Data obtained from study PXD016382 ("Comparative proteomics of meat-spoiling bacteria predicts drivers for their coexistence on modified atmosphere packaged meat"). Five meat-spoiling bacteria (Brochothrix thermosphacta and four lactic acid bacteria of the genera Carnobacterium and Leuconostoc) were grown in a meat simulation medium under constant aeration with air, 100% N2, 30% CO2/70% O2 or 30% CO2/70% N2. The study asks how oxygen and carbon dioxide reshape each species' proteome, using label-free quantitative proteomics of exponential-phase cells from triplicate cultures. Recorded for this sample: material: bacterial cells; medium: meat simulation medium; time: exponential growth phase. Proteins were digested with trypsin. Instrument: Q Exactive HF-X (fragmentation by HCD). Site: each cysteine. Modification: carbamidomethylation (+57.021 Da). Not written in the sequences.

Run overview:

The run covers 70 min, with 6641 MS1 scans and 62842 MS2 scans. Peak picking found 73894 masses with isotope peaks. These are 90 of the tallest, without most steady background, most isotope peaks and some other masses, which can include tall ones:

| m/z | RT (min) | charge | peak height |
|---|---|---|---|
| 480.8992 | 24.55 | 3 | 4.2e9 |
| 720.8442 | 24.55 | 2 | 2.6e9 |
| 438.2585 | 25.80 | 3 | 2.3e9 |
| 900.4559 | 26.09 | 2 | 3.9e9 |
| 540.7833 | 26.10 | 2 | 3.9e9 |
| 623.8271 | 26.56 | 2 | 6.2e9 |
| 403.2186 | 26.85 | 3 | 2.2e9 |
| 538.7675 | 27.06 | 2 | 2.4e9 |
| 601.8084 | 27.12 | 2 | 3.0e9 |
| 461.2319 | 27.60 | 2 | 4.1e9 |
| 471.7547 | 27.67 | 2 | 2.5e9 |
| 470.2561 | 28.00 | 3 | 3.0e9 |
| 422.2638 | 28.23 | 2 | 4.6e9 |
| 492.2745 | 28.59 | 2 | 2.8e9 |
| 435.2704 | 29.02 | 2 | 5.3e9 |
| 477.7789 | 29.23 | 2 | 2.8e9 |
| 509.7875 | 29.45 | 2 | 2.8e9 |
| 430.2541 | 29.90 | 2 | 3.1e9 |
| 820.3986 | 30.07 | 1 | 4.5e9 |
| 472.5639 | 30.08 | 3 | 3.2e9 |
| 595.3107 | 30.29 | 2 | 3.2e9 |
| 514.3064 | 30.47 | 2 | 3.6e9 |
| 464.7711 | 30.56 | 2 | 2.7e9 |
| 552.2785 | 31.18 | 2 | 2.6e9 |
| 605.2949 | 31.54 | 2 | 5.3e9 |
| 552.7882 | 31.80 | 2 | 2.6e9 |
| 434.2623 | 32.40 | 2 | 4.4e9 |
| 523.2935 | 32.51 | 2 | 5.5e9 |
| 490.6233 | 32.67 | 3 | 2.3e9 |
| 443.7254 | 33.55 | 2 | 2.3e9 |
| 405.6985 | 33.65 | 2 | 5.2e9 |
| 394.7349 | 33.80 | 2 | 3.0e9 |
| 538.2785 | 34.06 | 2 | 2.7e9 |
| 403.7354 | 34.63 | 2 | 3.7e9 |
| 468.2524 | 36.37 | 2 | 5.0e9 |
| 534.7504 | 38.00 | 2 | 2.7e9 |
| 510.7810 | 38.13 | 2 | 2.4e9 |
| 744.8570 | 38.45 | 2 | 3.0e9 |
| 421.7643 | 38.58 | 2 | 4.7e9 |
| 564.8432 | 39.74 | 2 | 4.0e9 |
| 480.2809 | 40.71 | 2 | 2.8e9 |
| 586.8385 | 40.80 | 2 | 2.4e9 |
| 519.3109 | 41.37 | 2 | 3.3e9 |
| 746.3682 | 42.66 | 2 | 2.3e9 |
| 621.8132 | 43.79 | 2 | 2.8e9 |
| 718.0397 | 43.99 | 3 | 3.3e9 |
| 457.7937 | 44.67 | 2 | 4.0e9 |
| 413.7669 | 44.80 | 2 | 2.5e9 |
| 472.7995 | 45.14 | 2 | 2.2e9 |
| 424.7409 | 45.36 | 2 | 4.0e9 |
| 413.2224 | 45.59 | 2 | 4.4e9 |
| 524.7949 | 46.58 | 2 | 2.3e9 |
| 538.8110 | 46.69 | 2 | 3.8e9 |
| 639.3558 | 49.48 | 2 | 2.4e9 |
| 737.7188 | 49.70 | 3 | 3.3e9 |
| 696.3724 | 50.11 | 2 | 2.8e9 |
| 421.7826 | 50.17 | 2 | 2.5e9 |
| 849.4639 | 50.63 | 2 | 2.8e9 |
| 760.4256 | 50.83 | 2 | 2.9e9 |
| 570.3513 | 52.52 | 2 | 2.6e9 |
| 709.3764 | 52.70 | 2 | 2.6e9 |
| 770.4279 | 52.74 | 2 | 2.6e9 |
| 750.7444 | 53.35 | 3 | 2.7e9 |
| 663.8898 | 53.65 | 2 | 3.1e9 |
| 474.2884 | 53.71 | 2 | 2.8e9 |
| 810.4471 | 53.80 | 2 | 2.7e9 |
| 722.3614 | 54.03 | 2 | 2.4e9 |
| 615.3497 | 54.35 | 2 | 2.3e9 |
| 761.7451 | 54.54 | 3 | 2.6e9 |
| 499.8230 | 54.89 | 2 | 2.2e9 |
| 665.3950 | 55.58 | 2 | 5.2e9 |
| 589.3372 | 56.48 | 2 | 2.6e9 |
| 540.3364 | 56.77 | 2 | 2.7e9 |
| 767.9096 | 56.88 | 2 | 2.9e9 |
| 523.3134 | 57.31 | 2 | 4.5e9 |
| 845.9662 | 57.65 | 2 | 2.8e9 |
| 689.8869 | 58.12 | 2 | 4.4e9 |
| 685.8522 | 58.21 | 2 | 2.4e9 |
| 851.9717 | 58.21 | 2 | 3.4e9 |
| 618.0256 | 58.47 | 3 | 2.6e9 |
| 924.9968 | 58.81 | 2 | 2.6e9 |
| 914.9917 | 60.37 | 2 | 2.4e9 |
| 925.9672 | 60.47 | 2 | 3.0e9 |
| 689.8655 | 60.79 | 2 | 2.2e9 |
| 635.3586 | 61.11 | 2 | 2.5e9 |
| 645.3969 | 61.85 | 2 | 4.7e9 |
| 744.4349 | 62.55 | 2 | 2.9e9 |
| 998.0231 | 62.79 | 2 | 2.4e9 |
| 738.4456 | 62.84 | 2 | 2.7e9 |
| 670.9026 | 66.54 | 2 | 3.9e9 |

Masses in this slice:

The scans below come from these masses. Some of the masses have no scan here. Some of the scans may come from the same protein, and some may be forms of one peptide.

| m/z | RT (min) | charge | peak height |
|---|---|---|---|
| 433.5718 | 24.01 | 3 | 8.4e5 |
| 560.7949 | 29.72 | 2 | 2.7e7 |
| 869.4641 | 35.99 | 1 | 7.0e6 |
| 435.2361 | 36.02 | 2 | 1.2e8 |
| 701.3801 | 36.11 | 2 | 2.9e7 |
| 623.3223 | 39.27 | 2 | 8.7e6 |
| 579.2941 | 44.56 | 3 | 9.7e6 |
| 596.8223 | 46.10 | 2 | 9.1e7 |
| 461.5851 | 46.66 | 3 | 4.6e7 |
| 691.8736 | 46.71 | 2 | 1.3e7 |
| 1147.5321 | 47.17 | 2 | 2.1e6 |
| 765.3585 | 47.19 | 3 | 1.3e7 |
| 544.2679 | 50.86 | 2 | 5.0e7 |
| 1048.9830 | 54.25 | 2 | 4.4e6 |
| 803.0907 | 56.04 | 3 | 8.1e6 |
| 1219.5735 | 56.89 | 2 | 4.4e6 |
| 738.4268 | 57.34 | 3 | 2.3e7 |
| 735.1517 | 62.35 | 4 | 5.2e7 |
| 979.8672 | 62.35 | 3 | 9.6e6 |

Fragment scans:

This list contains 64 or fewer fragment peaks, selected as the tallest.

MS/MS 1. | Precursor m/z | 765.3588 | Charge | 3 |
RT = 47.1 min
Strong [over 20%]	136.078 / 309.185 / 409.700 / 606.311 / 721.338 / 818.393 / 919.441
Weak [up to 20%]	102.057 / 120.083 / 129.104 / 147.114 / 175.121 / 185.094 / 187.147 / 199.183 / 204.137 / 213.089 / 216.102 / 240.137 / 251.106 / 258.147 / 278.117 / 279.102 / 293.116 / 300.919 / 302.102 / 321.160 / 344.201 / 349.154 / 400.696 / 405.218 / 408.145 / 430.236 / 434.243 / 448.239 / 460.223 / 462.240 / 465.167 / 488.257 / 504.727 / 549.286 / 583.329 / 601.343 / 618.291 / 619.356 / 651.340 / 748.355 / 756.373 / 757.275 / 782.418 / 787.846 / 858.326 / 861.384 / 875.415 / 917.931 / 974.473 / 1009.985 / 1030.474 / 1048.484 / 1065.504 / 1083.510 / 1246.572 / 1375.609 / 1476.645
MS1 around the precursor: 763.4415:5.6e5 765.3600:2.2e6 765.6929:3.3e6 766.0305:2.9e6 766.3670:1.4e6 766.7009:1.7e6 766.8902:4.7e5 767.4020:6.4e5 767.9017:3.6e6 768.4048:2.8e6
Peptide call: EKFTIYGEDYETPDGTCIR (99%)
Annotation:
102.057: a1
120.083: imm F
136.078: imm Y
175.121: y1
185.094: int. PD-CO
213.089: int. PD
240.137: b2-H2O
251.106: int. DY-CO
258.147: b2
279.102: int. DY
293.116: int. YE
302.102: int. GED
400.696: y7-H2O++
405.218: b3
408.145: int. EDY
409.700: y7++
448.239: y3
460.223: y8++
465.167: int. YGED
488.257: b4-H2O
549.286: y4
601.343: b5-H2O
606.311: y5
619.356: b5
721.338: y6
782.418: b6
818.393: y7
919.441: y8
1030.474: y9-H2O
1048.484: y9
1065.504: b9-H2O
1083.510: b9
1246.572: b10
1375.609: b11

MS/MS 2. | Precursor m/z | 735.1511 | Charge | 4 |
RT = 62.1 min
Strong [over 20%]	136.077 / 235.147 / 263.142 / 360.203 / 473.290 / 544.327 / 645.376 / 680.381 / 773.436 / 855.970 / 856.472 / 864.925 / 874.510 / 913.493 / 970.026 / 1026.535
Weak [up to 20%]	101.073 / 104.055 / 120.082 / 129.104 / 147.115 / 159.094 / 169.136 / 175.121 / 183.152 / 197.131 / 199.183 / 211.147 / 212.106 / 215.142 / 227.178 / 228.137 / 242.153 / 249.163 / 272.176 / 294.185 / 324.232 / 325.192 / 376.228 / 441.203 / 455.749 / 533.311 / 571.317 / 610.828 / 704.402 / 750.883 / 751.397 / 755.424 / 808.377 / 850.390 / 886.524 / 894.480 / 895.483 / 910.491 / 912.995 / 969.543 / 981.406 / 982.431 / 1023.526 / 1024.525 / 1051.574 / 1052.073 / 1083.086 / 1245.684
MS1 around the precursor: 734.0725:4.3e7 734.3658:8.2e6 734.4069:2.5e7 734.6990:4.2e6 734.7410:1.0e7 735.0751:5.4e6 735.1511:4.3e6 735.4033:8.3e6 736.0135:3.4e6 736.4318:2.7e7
Peptide call: LDGTIGEDHNPESHLLPLILQTALGQR (90%)
Annotation:
101.073: imm Q
175.121: y1
360.203: y3
473.290: y4
544.327: y5
645.376: y6
755.424: y7-H2O
773.436: y7
808.377: b15++
864.925: b16++
886.524: y8
1026.535: b19++
1083.086: b20++

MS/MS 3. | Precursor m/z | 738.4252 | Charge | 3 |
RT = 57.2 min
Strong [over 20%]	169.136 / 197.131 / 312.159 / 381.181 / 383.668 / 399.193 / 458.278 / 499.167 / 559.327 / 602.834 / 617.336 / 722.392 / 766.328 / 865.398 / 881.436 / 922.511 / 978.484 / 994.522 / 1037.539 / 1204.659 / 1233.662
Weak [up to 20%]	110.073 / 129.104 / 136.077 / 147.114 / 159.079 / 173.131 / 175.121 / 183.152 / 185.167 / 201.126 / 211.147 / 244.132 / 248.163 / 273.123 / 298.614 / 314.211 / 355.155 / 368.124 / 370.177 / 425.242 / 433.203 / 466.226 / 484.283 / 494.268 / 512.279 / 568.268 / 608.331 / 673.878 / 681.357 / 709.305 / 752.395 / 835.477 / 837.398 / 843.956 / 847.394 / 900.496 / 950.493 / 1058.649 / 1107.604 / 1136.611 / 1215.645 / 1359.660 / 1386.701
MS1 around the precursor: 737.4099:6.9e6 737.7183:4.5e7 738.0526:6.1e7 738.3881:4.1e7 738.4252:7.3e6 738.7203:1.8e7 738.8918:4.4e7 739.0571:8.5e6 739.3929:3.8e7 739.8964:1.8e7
Peptide call: TVLVLGGAGYIGSHAVDQLITK selected as M+1 (65%)
Annotation:
110.073: imm H
129.104: y1-H2O
136.077: imm Y
147.114: y1
173.131: a2
201.126: b2
248.163: y2
314.211: b3
843.956: y17++
900.496: y18++

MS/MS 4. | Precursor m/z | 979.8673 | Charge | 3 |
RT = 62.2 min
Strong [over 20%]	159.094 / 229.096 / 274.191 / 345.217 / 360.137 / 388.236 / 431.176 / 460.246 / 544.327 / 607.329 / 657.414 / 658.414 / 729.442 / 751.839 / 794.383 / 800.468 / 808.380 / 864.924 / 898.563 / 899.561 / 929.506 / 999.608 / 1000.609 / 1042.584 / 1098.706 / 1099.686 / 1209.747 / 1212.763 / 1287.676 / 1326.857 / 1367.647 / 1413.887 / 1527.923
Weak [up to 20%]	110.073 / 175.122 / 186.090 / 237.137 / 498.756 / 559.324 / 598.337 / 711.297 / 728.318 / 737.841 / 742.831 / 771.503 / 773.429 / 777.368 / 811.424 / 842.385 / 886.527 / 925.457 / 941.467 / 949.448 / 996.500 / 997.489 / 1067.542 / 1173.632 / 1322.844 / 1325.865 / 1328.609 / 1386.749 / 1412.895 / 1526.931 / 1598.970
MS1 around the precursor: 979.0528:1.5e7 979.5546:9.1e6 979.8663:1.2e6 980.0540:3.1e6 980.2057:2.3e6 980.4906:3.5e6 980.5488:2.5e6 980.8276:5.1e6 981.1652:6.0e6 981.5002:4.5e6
Same neutral mass as scan 2, in a different charge state and at about the same time. Recurring here: scan 2's b15++, b16++, y1, y5, y7 and y8.
Peptide call: LDGTIGEDHNPESHLLPLILQTALGQR (90%)
Annotation:
110.073: imm H
175.122: y1
544.327: y5
742.831: b14-H2O++
751.839: b14++
773.429: y7
808.380: b15++
864.924: b16++
886.527: y8
999.608: y9
1209.747: y11
1322.844: y12
Further peaks fit a co-eluting peptide: NNMANSLLVTGAILGVNVR, charge 2, m/z 978.55; its peaks: b2 229.096, y2 274.191, b3 360.137, y3 388.236, b4 431.176, y6 657.414, y9 898.563

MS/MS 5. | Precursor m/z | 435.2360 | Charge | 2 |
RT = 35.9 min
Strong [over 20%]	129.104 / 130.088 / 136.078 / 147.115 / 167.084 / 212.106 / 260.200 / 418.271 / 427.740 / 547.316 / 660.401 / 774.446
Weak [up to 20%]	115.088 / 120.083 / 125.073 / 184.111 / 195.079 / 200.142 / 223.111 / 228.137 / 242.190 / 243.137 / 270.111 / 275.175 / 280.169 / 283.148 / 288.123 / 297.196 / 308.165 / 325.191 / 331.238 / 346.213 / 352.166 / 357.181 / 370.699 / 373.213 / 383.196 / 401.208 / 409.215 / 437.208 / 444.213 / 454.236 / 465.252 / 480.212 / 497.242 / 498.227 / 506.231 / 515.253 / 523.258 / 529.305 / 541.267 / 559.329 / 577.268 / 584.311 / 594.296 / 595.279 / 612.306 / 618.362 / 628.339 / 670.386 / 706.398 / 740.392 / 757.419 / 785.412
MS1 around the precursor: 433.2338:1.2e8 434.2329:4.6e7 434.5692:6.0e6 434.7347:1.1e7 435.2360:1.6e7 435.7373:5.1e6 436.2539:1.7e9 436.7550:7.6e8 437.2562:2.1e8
Peptide call: YFNVAGAK (99%)
Annotation:
120.083: imm F
129.104: y1-H2O
130.088: y1-NH3
136.078: imm Y
147.115: y1
200.142: y2-H2O
228.137: int. VAG
275.175: y3
280.169: y6++
283.148: a2
346.213: y4
559.329: y6
706.398: y7

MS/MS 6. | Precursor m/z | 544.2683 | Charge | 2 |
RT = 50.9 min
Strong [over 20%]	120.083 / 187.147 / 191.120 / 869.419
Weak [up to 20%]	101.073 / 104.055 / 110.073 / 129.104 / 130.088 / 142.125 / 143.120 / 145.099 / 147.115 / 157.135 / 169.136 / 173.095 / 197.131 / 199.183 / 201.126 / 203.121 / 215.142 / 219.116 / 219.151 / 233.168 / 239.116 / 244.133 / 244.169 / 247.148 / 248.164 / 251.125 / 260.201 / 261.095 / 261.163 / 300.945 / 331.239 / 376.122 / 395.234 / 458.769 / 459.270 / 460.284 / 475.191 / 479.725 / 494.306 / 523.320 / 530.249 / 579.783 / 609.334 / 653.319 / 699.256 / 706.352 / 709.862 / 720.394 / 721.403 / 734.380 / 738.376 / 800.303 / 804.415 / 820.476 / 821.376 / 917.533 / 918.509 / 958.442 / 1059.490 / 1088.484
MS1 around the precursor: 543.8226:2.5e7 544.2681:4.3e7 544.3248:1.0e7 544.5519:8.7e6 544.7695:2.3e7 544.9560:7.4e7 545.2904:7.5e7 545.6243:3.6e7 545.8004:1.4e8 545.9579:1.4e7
Peptide call: AFMEDVFTK (99%)
Annotation:
104.055: imm M
120.083: imm F
129.104: y1-H2O
130.088: y1-NH3
147.115: y1
191.120: a2
219.116: b2
248.164: y2
376.122: int. MED
395.234: y3
475.191: int. MEDV
494.306: y4
609.334: y5
738.376: y6
869.419: y7
Further peaks fit a co-eluting peptide: TIIFVTHDMDEALK, charge 3, m/z 544.95; its peaks: b2 215.142, y2 260.201, y3 331.239, y4 460.284, y6 706.352, y8 958.442, y9 1059.490

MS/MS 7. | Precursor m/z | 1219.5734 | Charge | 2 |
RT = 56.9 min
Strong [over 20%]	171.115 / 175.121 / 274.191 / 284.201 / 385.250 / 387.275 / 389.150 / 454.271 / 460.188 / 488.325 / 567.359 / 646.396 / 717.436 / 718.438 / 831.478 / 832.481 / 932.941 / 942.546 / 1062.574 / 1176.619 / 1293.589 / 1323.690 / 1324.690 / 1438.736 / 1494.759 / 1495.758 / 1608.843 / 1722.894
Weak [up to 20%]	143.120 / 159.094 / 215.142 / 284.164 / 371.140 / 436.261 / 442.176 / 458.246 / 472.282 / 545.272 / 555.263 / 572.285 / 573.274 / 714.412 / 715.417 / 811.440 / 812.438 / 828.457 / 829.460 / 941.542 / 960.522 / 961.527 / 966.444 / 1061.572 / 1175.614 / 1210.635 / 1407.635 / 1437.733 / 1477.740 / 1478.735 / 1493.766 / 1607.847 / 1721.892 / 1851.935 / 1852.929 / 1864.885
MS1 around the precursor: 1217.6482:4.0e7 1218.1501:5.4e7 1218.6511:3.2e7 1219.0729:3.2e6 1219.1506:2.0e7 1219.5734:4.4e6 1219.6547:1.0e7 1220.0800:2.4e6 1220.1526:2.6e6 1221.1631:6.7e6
Peptide call: DSWALPGGFVNPTESTNESCLR selected as M+1 (90%)
Annotation:
159.094: imm W
175.121: y1
371.140: b3-H2O
389.150: b3
442.176: b4-H2O
458.246: int. SWAL
460.188: b4
555.263: b5-H2O
573.274: b5
932.941: y17++
966.444: y8
1293.589: y11
1407.635: y12
1864.885: y17

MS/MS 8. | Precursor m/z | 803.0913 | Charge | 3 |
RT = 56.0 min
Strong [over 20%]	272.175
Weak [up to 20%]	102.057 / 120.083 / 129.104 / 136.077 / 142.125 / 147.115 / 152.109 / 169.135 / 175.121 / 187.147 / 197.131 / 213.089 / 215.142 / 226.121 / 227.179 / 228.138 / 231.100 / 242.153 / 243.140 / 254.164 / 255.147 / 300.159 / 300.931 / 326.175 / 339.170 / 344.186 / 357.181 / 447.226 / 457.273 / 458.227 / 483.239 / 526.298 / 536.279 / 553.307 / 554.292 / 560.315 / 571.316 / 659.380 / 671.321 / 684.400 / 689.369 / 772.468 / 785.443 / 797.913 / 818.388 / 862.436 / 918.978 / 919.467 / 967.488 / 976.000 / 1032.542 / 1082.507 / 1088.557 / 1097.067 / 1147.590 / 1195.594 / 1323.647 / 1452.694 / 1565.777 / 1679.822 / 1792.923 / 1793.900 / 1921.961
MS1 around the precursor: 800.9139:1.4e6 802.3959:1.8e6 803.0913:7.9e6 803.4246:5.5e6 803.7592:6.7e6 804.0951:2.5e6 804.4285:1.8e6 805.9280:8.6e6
Peptide call: LTELNIEQLYTFSTPNRDPR (90%)
Annotation:
102.057: imm E
120.083: imm F
136.077: imm Y
175.121: y1
187.147: a2
197.131: b2-H2O
213.089: int. DP
215.142: b2
228.138: int. LN
231.100: int. TE
242.153: int. QL
243.140: int. EL
254.164: y2-H2O
255.147: y2-NH3
272.175: y2
326.175: b3-H2O
339.170: int. ELN-H2O
344.186: b3
357.181: int. ELN
457.273: b4
458.227: int. TELN
483.239: int. PNRD
536.279: y9-H2O++
553.307: b5-H2O
554.292: b5-NH3
571.316: b5
684.400: b6
797.913: y13++
862.436: y14++
918.978: y15++
967.488: y16-NH3++
976.000: y16++
1032.542: y17++
1088.557: y18-NH3++
1097.067: y18++
1147.590: y19++

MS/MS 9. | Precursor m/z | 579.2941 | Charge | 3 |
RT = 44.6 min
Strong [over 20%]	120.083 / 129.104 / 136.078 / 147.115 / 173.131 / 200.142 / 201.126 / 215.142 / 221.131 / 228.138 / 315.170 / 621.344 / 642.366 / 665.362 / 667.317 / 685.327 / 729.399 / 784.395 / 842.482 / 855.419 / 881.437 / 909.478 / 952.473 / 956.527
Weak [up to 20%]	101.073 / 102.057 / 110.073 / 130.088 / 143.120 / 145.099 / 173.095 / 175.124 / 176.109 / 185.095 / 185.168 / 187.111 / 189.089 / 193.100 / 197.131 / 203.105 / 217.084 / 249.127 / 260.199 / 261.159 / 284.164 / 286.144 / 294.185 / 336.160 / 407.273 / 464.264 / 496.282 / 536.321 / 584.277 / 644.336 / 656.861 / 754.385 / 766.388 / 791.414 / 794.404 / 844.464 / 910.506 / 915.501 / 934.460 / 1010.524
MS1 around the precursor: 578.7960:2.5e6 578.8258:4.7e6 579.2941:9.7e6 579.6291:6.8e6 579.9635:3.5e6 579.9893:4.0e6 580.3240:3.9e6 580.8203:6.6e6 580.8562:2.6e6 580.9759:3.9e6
Peptide call: KYYETVASEEEFLK (99%)
Annotation:
102.057: imm E
120.083: imm F
129.104: y1-H2O
130.088: y1-NH3
136.078: imm Y
147.115: y1
260.199: y2
407.273: y3
536.321: y4
584.277: b4
665.362: y5
667.317: b5-H2O
685.327: b5
766.388: b6-H2O
784.395: b6
794.404: y6
881.437: y7
934.460: y8-H2O
952.473: y8

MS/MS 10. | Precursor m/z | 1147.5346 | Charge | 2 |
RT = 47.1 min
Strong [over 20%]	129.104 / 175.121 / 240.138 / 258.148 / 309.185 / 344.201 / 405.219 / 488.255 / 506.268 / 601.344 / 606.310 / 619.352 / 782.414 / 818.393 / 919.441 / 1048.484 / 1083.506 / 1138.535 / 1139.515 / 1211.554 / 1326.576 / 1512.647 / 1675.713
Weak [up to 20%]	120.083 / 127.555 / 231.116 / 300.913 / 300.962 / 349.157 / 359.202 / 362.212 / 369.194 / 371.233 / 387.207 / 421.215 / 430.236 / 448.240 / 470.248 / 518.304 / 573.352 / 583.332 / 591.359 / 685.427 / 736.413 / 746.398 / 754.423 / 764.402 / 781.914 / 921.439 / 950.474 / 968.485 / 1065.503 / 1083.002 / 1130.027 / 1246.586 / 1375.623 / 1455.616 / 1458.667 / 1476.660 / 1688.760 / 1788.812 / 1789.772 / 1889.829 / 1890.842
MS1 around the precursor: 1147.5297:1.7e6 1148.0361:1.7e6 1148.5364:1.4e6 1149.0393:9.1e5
The same neutral mass as scan 1, in a different charge state and at about the same time. The peaks in common include scan 1's b10, b11, y1, y3, y5, y7, y8 and y9.
Peptide call: EKFTIYGEDYETPDGTCIR (99%)
Annotation:
120.083: imm F
175.121: y1
240.138: b2-H2O
258.148: b2
344.201: int. FTI-H2O
362.212: int. FTI
387.207: b3-H2O
405.219: b3
448.240: y3
488.255: b4-H2O
506.268: b4
591.359: a5
601.344: b5-H2O
606.310: y5
619.352: b5
754.423: a6
764.402: b6-H2O
782.414: b6
818.393: y7
919.441: y8
950.474: b8-H2O
968.485: b8
1048.484: y9
1065.503: b9-H2O
1083.002: y18++
1083.506: b9
1138.535: precursor-H2O++
1211.554: y10
1246.586: b10
1326.576: y11
1375.623: b11
1455.616: y12
1458.667: b12-H2O
1476.660: b12
1512.647: y13
1675.713: y14
1688.760: b14
1788.812: y15
1889.829: y16
1890.842: y16 13C

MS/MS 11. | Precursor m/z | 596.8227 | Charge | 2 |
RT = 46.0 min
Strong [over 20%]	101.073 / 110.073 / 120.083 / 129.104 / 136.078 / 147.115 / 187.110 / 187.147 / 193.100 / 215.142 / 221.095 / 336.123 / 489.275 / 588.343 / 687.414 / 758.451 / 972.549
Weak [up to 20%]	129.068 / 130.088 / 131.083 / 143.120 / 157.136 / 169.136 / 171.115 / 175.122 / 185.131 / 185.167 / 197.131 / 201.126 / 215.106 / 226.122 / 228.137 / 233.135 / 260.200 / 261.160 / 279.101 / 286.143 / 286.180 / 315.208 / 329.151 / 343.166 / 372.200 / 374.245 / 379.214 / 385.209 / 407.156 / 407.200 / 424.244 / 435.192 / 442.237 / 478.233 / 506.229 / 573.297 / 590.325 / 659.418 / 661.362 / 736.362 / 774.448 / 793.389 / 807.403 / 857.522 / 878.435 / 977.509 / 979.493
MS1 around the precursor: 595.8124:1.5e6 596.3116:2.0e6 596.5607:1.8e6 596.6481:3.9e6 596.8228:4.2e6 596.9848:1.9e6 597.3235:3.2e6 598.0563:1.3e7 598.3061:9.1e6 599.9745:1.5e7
Peptide call: GYDVAVVDNLK (99%)
Annotation:
129.104: y1-H2O
130.088: y1-NH3
136.078: imm Y
143.120: int. VA-CO
147.115: y1
171.115: int. VA
187.110: int. DV-CO
193.100: a2
215.106: int. DV
221.095: b2
228.137: int. NL
260.200: y2
279.101: int. YD
286.143: int. DVA
329.151: int. VDN
336.123: b3
343.166: int. DNL
374.245: y3
407.200: a4
435.192: b4
442.237: int. VDNL
478.233: a5
489.275: y4
506.229: b5
588.343: y5
687.414: y6
758.451: y7
857.522: y8
972.549: y9
Further peaks fit a co-eluting peptide: M(+15.99)LDLQRPIYQQTAAYGHFGR, charge 4, m/z 596.06; its peaks: y1 175.122, y3 379.214, y5 573.297, y6 736.362, y7 807.403, y8 878.435, y9 979.493

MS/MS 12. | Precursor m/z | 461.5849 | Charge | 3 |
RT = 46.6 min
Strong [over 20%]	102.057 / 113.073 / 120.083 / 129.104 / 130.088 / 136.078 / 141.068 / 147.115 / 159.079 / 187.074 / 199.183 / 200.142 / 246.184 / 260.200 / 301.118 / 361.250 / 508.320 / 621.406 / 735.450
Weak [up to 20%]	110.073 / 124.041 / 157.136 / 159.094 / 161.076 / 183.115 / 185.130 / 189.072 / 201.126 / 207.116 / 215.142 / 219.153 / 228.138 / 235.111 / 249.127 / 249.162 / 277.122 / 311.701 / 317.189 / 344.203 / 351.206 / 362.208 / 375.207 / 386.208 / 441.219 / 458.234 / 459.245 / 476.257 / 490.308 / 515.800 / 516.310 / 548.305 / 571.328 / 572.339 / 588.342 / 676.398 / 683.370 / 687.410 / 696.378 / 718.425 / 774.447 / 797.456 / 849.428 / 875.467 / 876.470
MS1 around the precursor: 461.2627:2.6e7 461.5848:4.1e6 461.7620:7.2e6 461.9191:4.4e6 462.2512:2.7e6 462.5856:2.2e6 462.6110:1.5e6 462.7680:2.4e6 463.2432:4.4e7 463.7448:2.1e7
Peptide call: IIESAWNWHVK (90%)
Annotation:
110.073: imm H
130.088: y1-NH3
147.115: y1
159.094: imm W
199.183: a2
246.184: y2
683.370: y5

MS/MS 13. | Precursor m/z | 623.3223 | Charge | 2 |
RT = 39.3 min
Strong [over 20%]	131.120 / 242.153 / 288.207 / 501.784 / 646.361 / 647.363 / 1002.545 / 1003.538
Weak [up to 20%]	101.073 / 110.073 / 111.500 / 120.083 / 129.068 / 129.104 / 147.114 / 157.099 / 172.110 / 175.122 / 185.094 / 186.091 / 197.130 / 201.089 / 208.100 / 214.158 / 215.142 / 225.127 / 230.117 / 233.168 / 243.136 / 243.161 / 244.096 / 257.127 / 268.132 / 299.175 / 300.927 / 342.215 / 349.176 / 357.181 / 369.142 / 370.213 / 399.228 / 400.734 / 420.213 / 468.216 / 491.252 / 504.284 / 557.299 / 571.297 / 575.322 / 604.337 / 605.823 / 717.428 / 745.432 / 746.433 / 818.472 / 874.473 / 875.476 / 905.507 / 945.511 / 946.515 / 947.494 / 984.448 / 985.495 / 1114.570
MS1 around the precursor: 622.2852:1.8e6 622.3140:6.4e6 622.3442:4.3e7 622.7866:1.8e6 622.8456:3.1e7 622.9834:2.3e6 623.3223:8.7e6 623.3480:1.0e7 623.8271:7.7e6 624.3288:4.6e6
Peptide call: AGDPSTLIAASDK (90%)
Annotation:
101.073: a2
129.068: b2
129.104: y1-H2O
147.114: y1
230.117: int. AAS
244.096: b3
349.176: y3
399.228: int. PSTL
400.734: y8-H2O++
420.213: y4
491.252: y5
501.784: y10++
604.337: y6
717.428: y7
818.472: y8
905.507: y9

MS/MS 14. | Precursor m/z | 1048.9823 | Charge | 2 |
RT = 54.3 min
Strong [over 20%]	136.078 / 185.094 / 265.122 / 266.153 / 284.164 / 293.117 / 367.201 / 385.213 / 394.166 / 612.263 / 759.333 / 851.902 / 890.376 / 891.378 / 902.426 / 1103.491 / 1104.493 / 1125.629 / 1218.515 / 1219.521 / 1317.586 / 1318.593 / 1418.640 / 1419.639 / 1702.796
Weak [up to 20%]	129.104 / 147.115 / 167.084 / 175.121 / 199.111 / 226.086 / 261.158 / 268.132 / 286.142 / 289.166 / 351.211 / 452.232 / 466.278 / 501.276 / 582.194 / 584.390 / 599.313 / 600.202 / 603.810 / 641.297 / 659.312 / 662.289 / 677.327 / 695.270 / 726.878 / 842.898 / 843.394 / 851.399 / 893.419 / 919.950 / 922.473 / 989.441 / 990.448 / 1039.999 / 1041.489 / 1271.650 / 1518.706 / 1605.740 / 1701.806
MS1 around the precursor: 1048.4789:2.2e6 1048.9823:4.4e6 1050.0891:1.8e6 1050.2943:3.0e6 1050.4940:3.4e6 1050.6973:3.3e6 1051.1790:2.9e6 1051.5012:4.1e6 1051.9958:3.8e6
Peptide call: YETPSVTVDNVMFCYNR selected as M+2 (95%)
Annotation:
136.078: imm Y
175.121: y1
265.122: a2
266.153: int. PSV-H2O
268.132: int. TPS-H2O
284.164: int. PSV
286.142: int. TPS
289.166: y2
293.117: b2
385.213: int. TPSV
394.166: b3
452.232: y3
599.313: int. PSVTVD
612.263: y4
659.312: b6-H2O
677.327: b6
759.333: y5
851.399: y14++
851.902: y14++ 13C
890.376: y6
891.378: y6 13C
893.419: y15-NH3++
989.441: y7
990.448: y7 13C
1103.491: y8
1104.493: y8 13C
1218.515: y9
1219.521: y9 13C
1317.586: y10
1318.593: y10 13C
1418.640: y11
1419.639: y11 13C
1701.806: y14
1702.796: y14 13C

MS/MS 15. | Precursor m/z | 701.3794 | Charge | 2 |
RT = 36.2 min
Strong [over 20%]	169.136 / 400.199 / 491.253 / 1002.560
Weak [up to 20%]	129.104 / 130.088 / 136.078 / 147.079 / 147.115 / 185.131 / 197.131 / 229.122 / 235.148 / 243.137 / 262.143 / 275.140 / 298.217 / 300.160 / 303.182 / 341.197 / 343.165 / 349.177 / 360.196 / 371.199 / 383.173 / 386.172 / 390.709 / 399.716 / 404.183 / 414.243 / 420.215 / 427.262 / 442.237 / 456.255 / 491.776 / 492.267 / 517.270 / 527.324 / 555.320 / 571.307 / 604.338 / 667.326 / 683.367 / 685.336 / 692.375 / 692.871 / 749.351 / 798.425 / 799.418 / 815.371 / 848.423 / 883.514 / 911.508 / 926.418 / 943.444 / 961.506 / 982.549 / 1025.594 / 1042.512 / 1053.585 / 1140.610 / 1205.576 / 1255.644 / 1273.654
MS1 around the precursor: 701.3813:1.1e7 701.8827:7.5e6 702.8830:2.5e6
Against scan 13, this peptide measures about 156.11 Da heavier. The peaks in common include that scan's y1, y3, y4, y5 and y6.
Peptide call: RAGDPSTLIAASDK (99%)
Annotation:
129.104: y1-H2O
130.088: y1-NH3
147.115: y1
185.131: int. IA
262.143: y2
298.217: int. LIA
349.177: y3
383.173: b4-NH3
390.709: b8-H2O++
399.716: b8++
400.199: b4
420.215: y4
456.255: b9++
491.253: y5
491.776: b10++
604.338: y6
667.326: b7-H2O
685.336: b7
692.375: precursor-H2O++
692.871: precursor-NH3++
798.425: b8
883.514: a9
911.508: b9
982.549: b10
1002.560: y10
1025.594: a11
1053.585: b11
1140.610: b12
1255.644: b13

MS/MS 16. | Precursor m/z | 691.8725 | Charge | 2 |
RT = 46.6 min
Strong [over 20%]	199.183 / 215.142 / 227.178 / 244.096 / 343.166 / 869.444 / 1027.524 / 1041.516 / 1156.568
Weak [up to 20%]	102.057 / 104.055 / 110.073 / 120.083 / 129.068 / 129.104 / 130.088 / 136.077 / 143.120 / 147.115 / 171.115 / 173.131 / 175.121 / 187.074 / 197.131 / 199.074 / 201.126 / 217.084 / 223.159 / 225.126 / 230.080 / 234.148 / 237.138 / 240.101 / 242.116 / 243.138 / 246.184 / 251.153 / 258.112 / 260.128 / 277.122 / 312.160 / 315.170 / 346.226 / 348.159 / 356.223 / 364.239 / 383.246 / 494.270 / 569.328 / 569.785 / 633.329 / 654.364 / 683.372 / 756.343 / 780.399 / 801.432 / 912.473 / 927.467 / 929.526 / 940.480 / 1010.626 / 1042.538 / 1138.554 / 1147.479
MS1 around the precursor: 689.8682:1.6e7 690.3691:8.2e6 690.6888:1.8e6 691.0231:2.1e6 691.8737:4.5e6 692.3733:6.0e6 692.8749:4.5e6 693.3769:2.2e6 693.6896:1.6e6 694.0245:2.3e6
Same neutral mass as scan 12, in a different charge state and at about the same time. Shared peaks include that scan's y1, y2 and y5.
Peptide call: IIESAWNWHVK (99%)
Annotation:
102.057: imm E
110.073: imm H
129.104: y1-H2O
130.088: y1-NH3
147.115: y1
199.074: int. ES-H2O
199.183: a2
215.142: int. IE-CO
217.084: int. ES
225.126: int. IE-H2O
227.178: b2
237.138: int. HV
243.138: int. IE
246.184: y2
356.223: b3
383.246: y3
569.328: y4
569.785: y9-H2O++
683.372: y5
1027.524: y8
1138.554: y9-H2O
1156.568: y9

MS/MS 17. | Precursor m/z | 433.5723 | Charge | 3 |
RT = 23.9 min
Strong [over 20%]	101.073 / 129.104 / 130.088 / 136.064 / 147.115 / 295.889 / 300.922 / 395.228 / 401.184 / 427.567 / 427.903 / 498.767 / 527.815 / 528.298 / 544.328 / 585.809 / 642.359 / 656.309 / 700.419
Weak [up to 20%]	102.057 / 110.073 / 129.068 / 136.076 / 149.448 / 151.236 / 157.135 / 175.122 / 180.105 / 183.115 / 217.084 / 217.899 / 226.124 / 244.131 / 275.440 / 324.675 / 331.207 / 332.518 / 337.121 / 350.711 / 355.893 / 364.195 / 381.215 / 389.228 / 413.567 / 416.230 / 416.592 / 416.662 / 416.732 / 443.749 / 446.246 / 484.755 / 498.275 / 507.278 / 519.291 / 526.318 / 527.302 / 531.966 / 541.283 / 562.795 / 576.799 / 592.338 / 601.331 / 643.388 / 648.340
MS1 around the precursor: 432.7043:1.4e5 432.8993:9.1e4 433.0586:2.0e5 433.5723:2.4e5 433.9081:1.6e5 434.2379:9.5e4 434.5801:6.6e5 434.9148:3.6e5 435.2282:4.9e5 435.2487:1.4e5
Peptide call: DERPTGVGRPSK (99%)
Annotation:
102.057: imm E
129.104: y1-H2O
130.088: y1-NH3
147.115: y1
217.084: a2
331.207: y3
350.711: y7++
395.228: y11+++
401.184: b3
427.567: precursor-H2O+++
427.903: precursor-H2O+++ 13C
484.755: b9++
526.318: y5-H2O
527.302: y5-NH3
527.815: y10++
544.328: y5
576.799: b11++
592.338: y11++
656.309: b6
700.419: y7

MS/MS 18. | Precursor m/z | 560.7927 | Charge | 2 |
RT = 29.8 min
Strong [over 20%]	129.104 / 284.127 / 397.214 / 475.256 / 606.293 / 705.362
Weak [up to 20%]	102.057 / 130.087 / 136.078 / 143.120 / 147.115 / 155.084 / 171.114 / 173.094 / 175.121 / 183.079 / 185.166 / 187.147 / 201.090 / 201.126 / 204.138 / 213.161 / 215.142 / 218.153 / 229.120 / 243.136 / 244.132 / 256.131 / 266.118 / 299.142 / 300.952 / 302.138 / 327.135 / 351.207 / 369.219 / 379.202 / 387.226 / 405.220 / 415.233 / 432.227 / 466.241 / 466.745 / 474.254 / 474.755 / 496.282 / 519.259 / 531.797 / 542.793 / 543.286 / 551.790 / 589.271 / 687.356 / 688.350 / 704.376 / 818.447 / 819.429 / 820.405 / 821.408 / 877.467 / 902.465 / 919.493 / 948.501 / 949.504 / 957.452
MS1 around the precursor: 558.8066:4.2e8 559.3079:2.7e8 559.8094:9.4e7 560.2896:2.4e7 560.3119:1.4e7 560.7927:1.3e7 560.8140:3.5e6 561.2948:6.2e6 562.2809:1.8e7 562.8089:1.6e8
Peptide call: EATLVSSQER selected as M+1 (99%)
Annotation:
102.057: a1
173.094: a2
175.121: y1
183.079: b2-H2O
185.166: int. LV-CO
187.147: int. TL-CO
201.090: b2
213.161: int. LV
215.142: int. TL
284.127: b3-H2O
302.138: b3
387.226: int. LVSS
397.214: b4-H2O
432.227: y3
496.282: b5-H2O
519.259: y4
589.271: y5-NH3
606.293: y5
687.356: y6-H2O
705.362: y6
818.447: y7
902.465: y8-NH3
919.493: y8

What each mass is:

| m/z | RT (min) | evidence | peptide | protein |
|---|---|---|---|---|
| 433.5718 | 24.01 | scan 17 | DERPTGVGRPSK | NUDIX domain-containing protein (A0AAW9JYP2) |
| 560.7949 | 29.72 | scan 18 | EATLVSSQER selected as M+1 | NUDIX domain-containing protein (A0AAW9JYP2) |
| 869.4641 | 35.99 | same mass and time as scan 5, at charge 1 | YFNVAGAK | galE |
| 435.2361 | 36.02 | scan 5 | YFNVAGAK | galE |
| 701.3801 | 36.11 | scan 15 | RAGDPSTLIAASDK | galE |
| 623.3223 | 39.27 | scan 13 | AGDPSTLIAASDK | galE |
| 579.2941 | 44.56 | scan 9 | KYYETVASEEEFLK | NUDIX domain-containing protein (A0AAW9JYP2) |
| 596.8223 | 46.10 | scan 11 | GYDVAVVDNLK | galE |
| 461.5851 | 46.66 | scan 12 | IIESAWNWHVK | galE |
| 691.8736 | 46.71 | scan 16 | IIESAWNWHVK | galE |
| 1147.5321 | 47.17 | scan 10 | EKFTIYGEDYETPDGTCIR | galE |
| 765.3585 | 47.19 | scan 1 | EKFTIYGEDYETPDGTCIR | galE |
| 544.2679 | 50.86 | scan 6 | AFMEDVFTK | galE |
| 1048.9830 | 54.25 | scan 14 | YETPSVTVDNVMFCYNR selected as M+2 | NUDIX domain-containing protein (A0AAW9JYP2) |
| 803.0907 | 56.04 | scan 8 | LTELNIEQLYTFSTPNRDPR | NUDIX domain-containing protein (A0AAW9JYP2) |
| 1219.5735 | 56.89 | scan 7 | DSWALPGGFVNPTESTNESCLR selected as M+1 | NUDIX domain-containing protein (A0AAW9JYP2) |
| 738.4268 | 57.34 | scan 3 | TVLVLGGAGYIGSHAVDQLITK selected as M+1 (uncertain) | galE, if the peptide is right |
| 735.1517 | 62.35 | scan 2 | LDGTIGEDHNPESHLLPLILQTALGQR | a variant or close relative of galE |
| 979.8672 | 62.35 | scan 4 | LDGTIGEDHNPESHLLPLILQTALGQR | a variant or close relative of galE |

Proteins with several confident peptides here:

- Scans 1, 2, 4, 5, 6, 10, 11, 12, 13, 15 and 16: 8 peptides of UDP-glucose 4-epimerase (galE, A0AAW9JYU7) or of its close relatives. Scan 3 may belong here too.
- Scans 7, 8, 9, 14, 17 and 18: 6 peptides of NUDIX domain-containing protein (RAK27_01450, A0AAW9JYP2). These scans cover residues 11-24, 34-50, 69-90, 100-119, 173-182 and 253-264 of its 274 residues.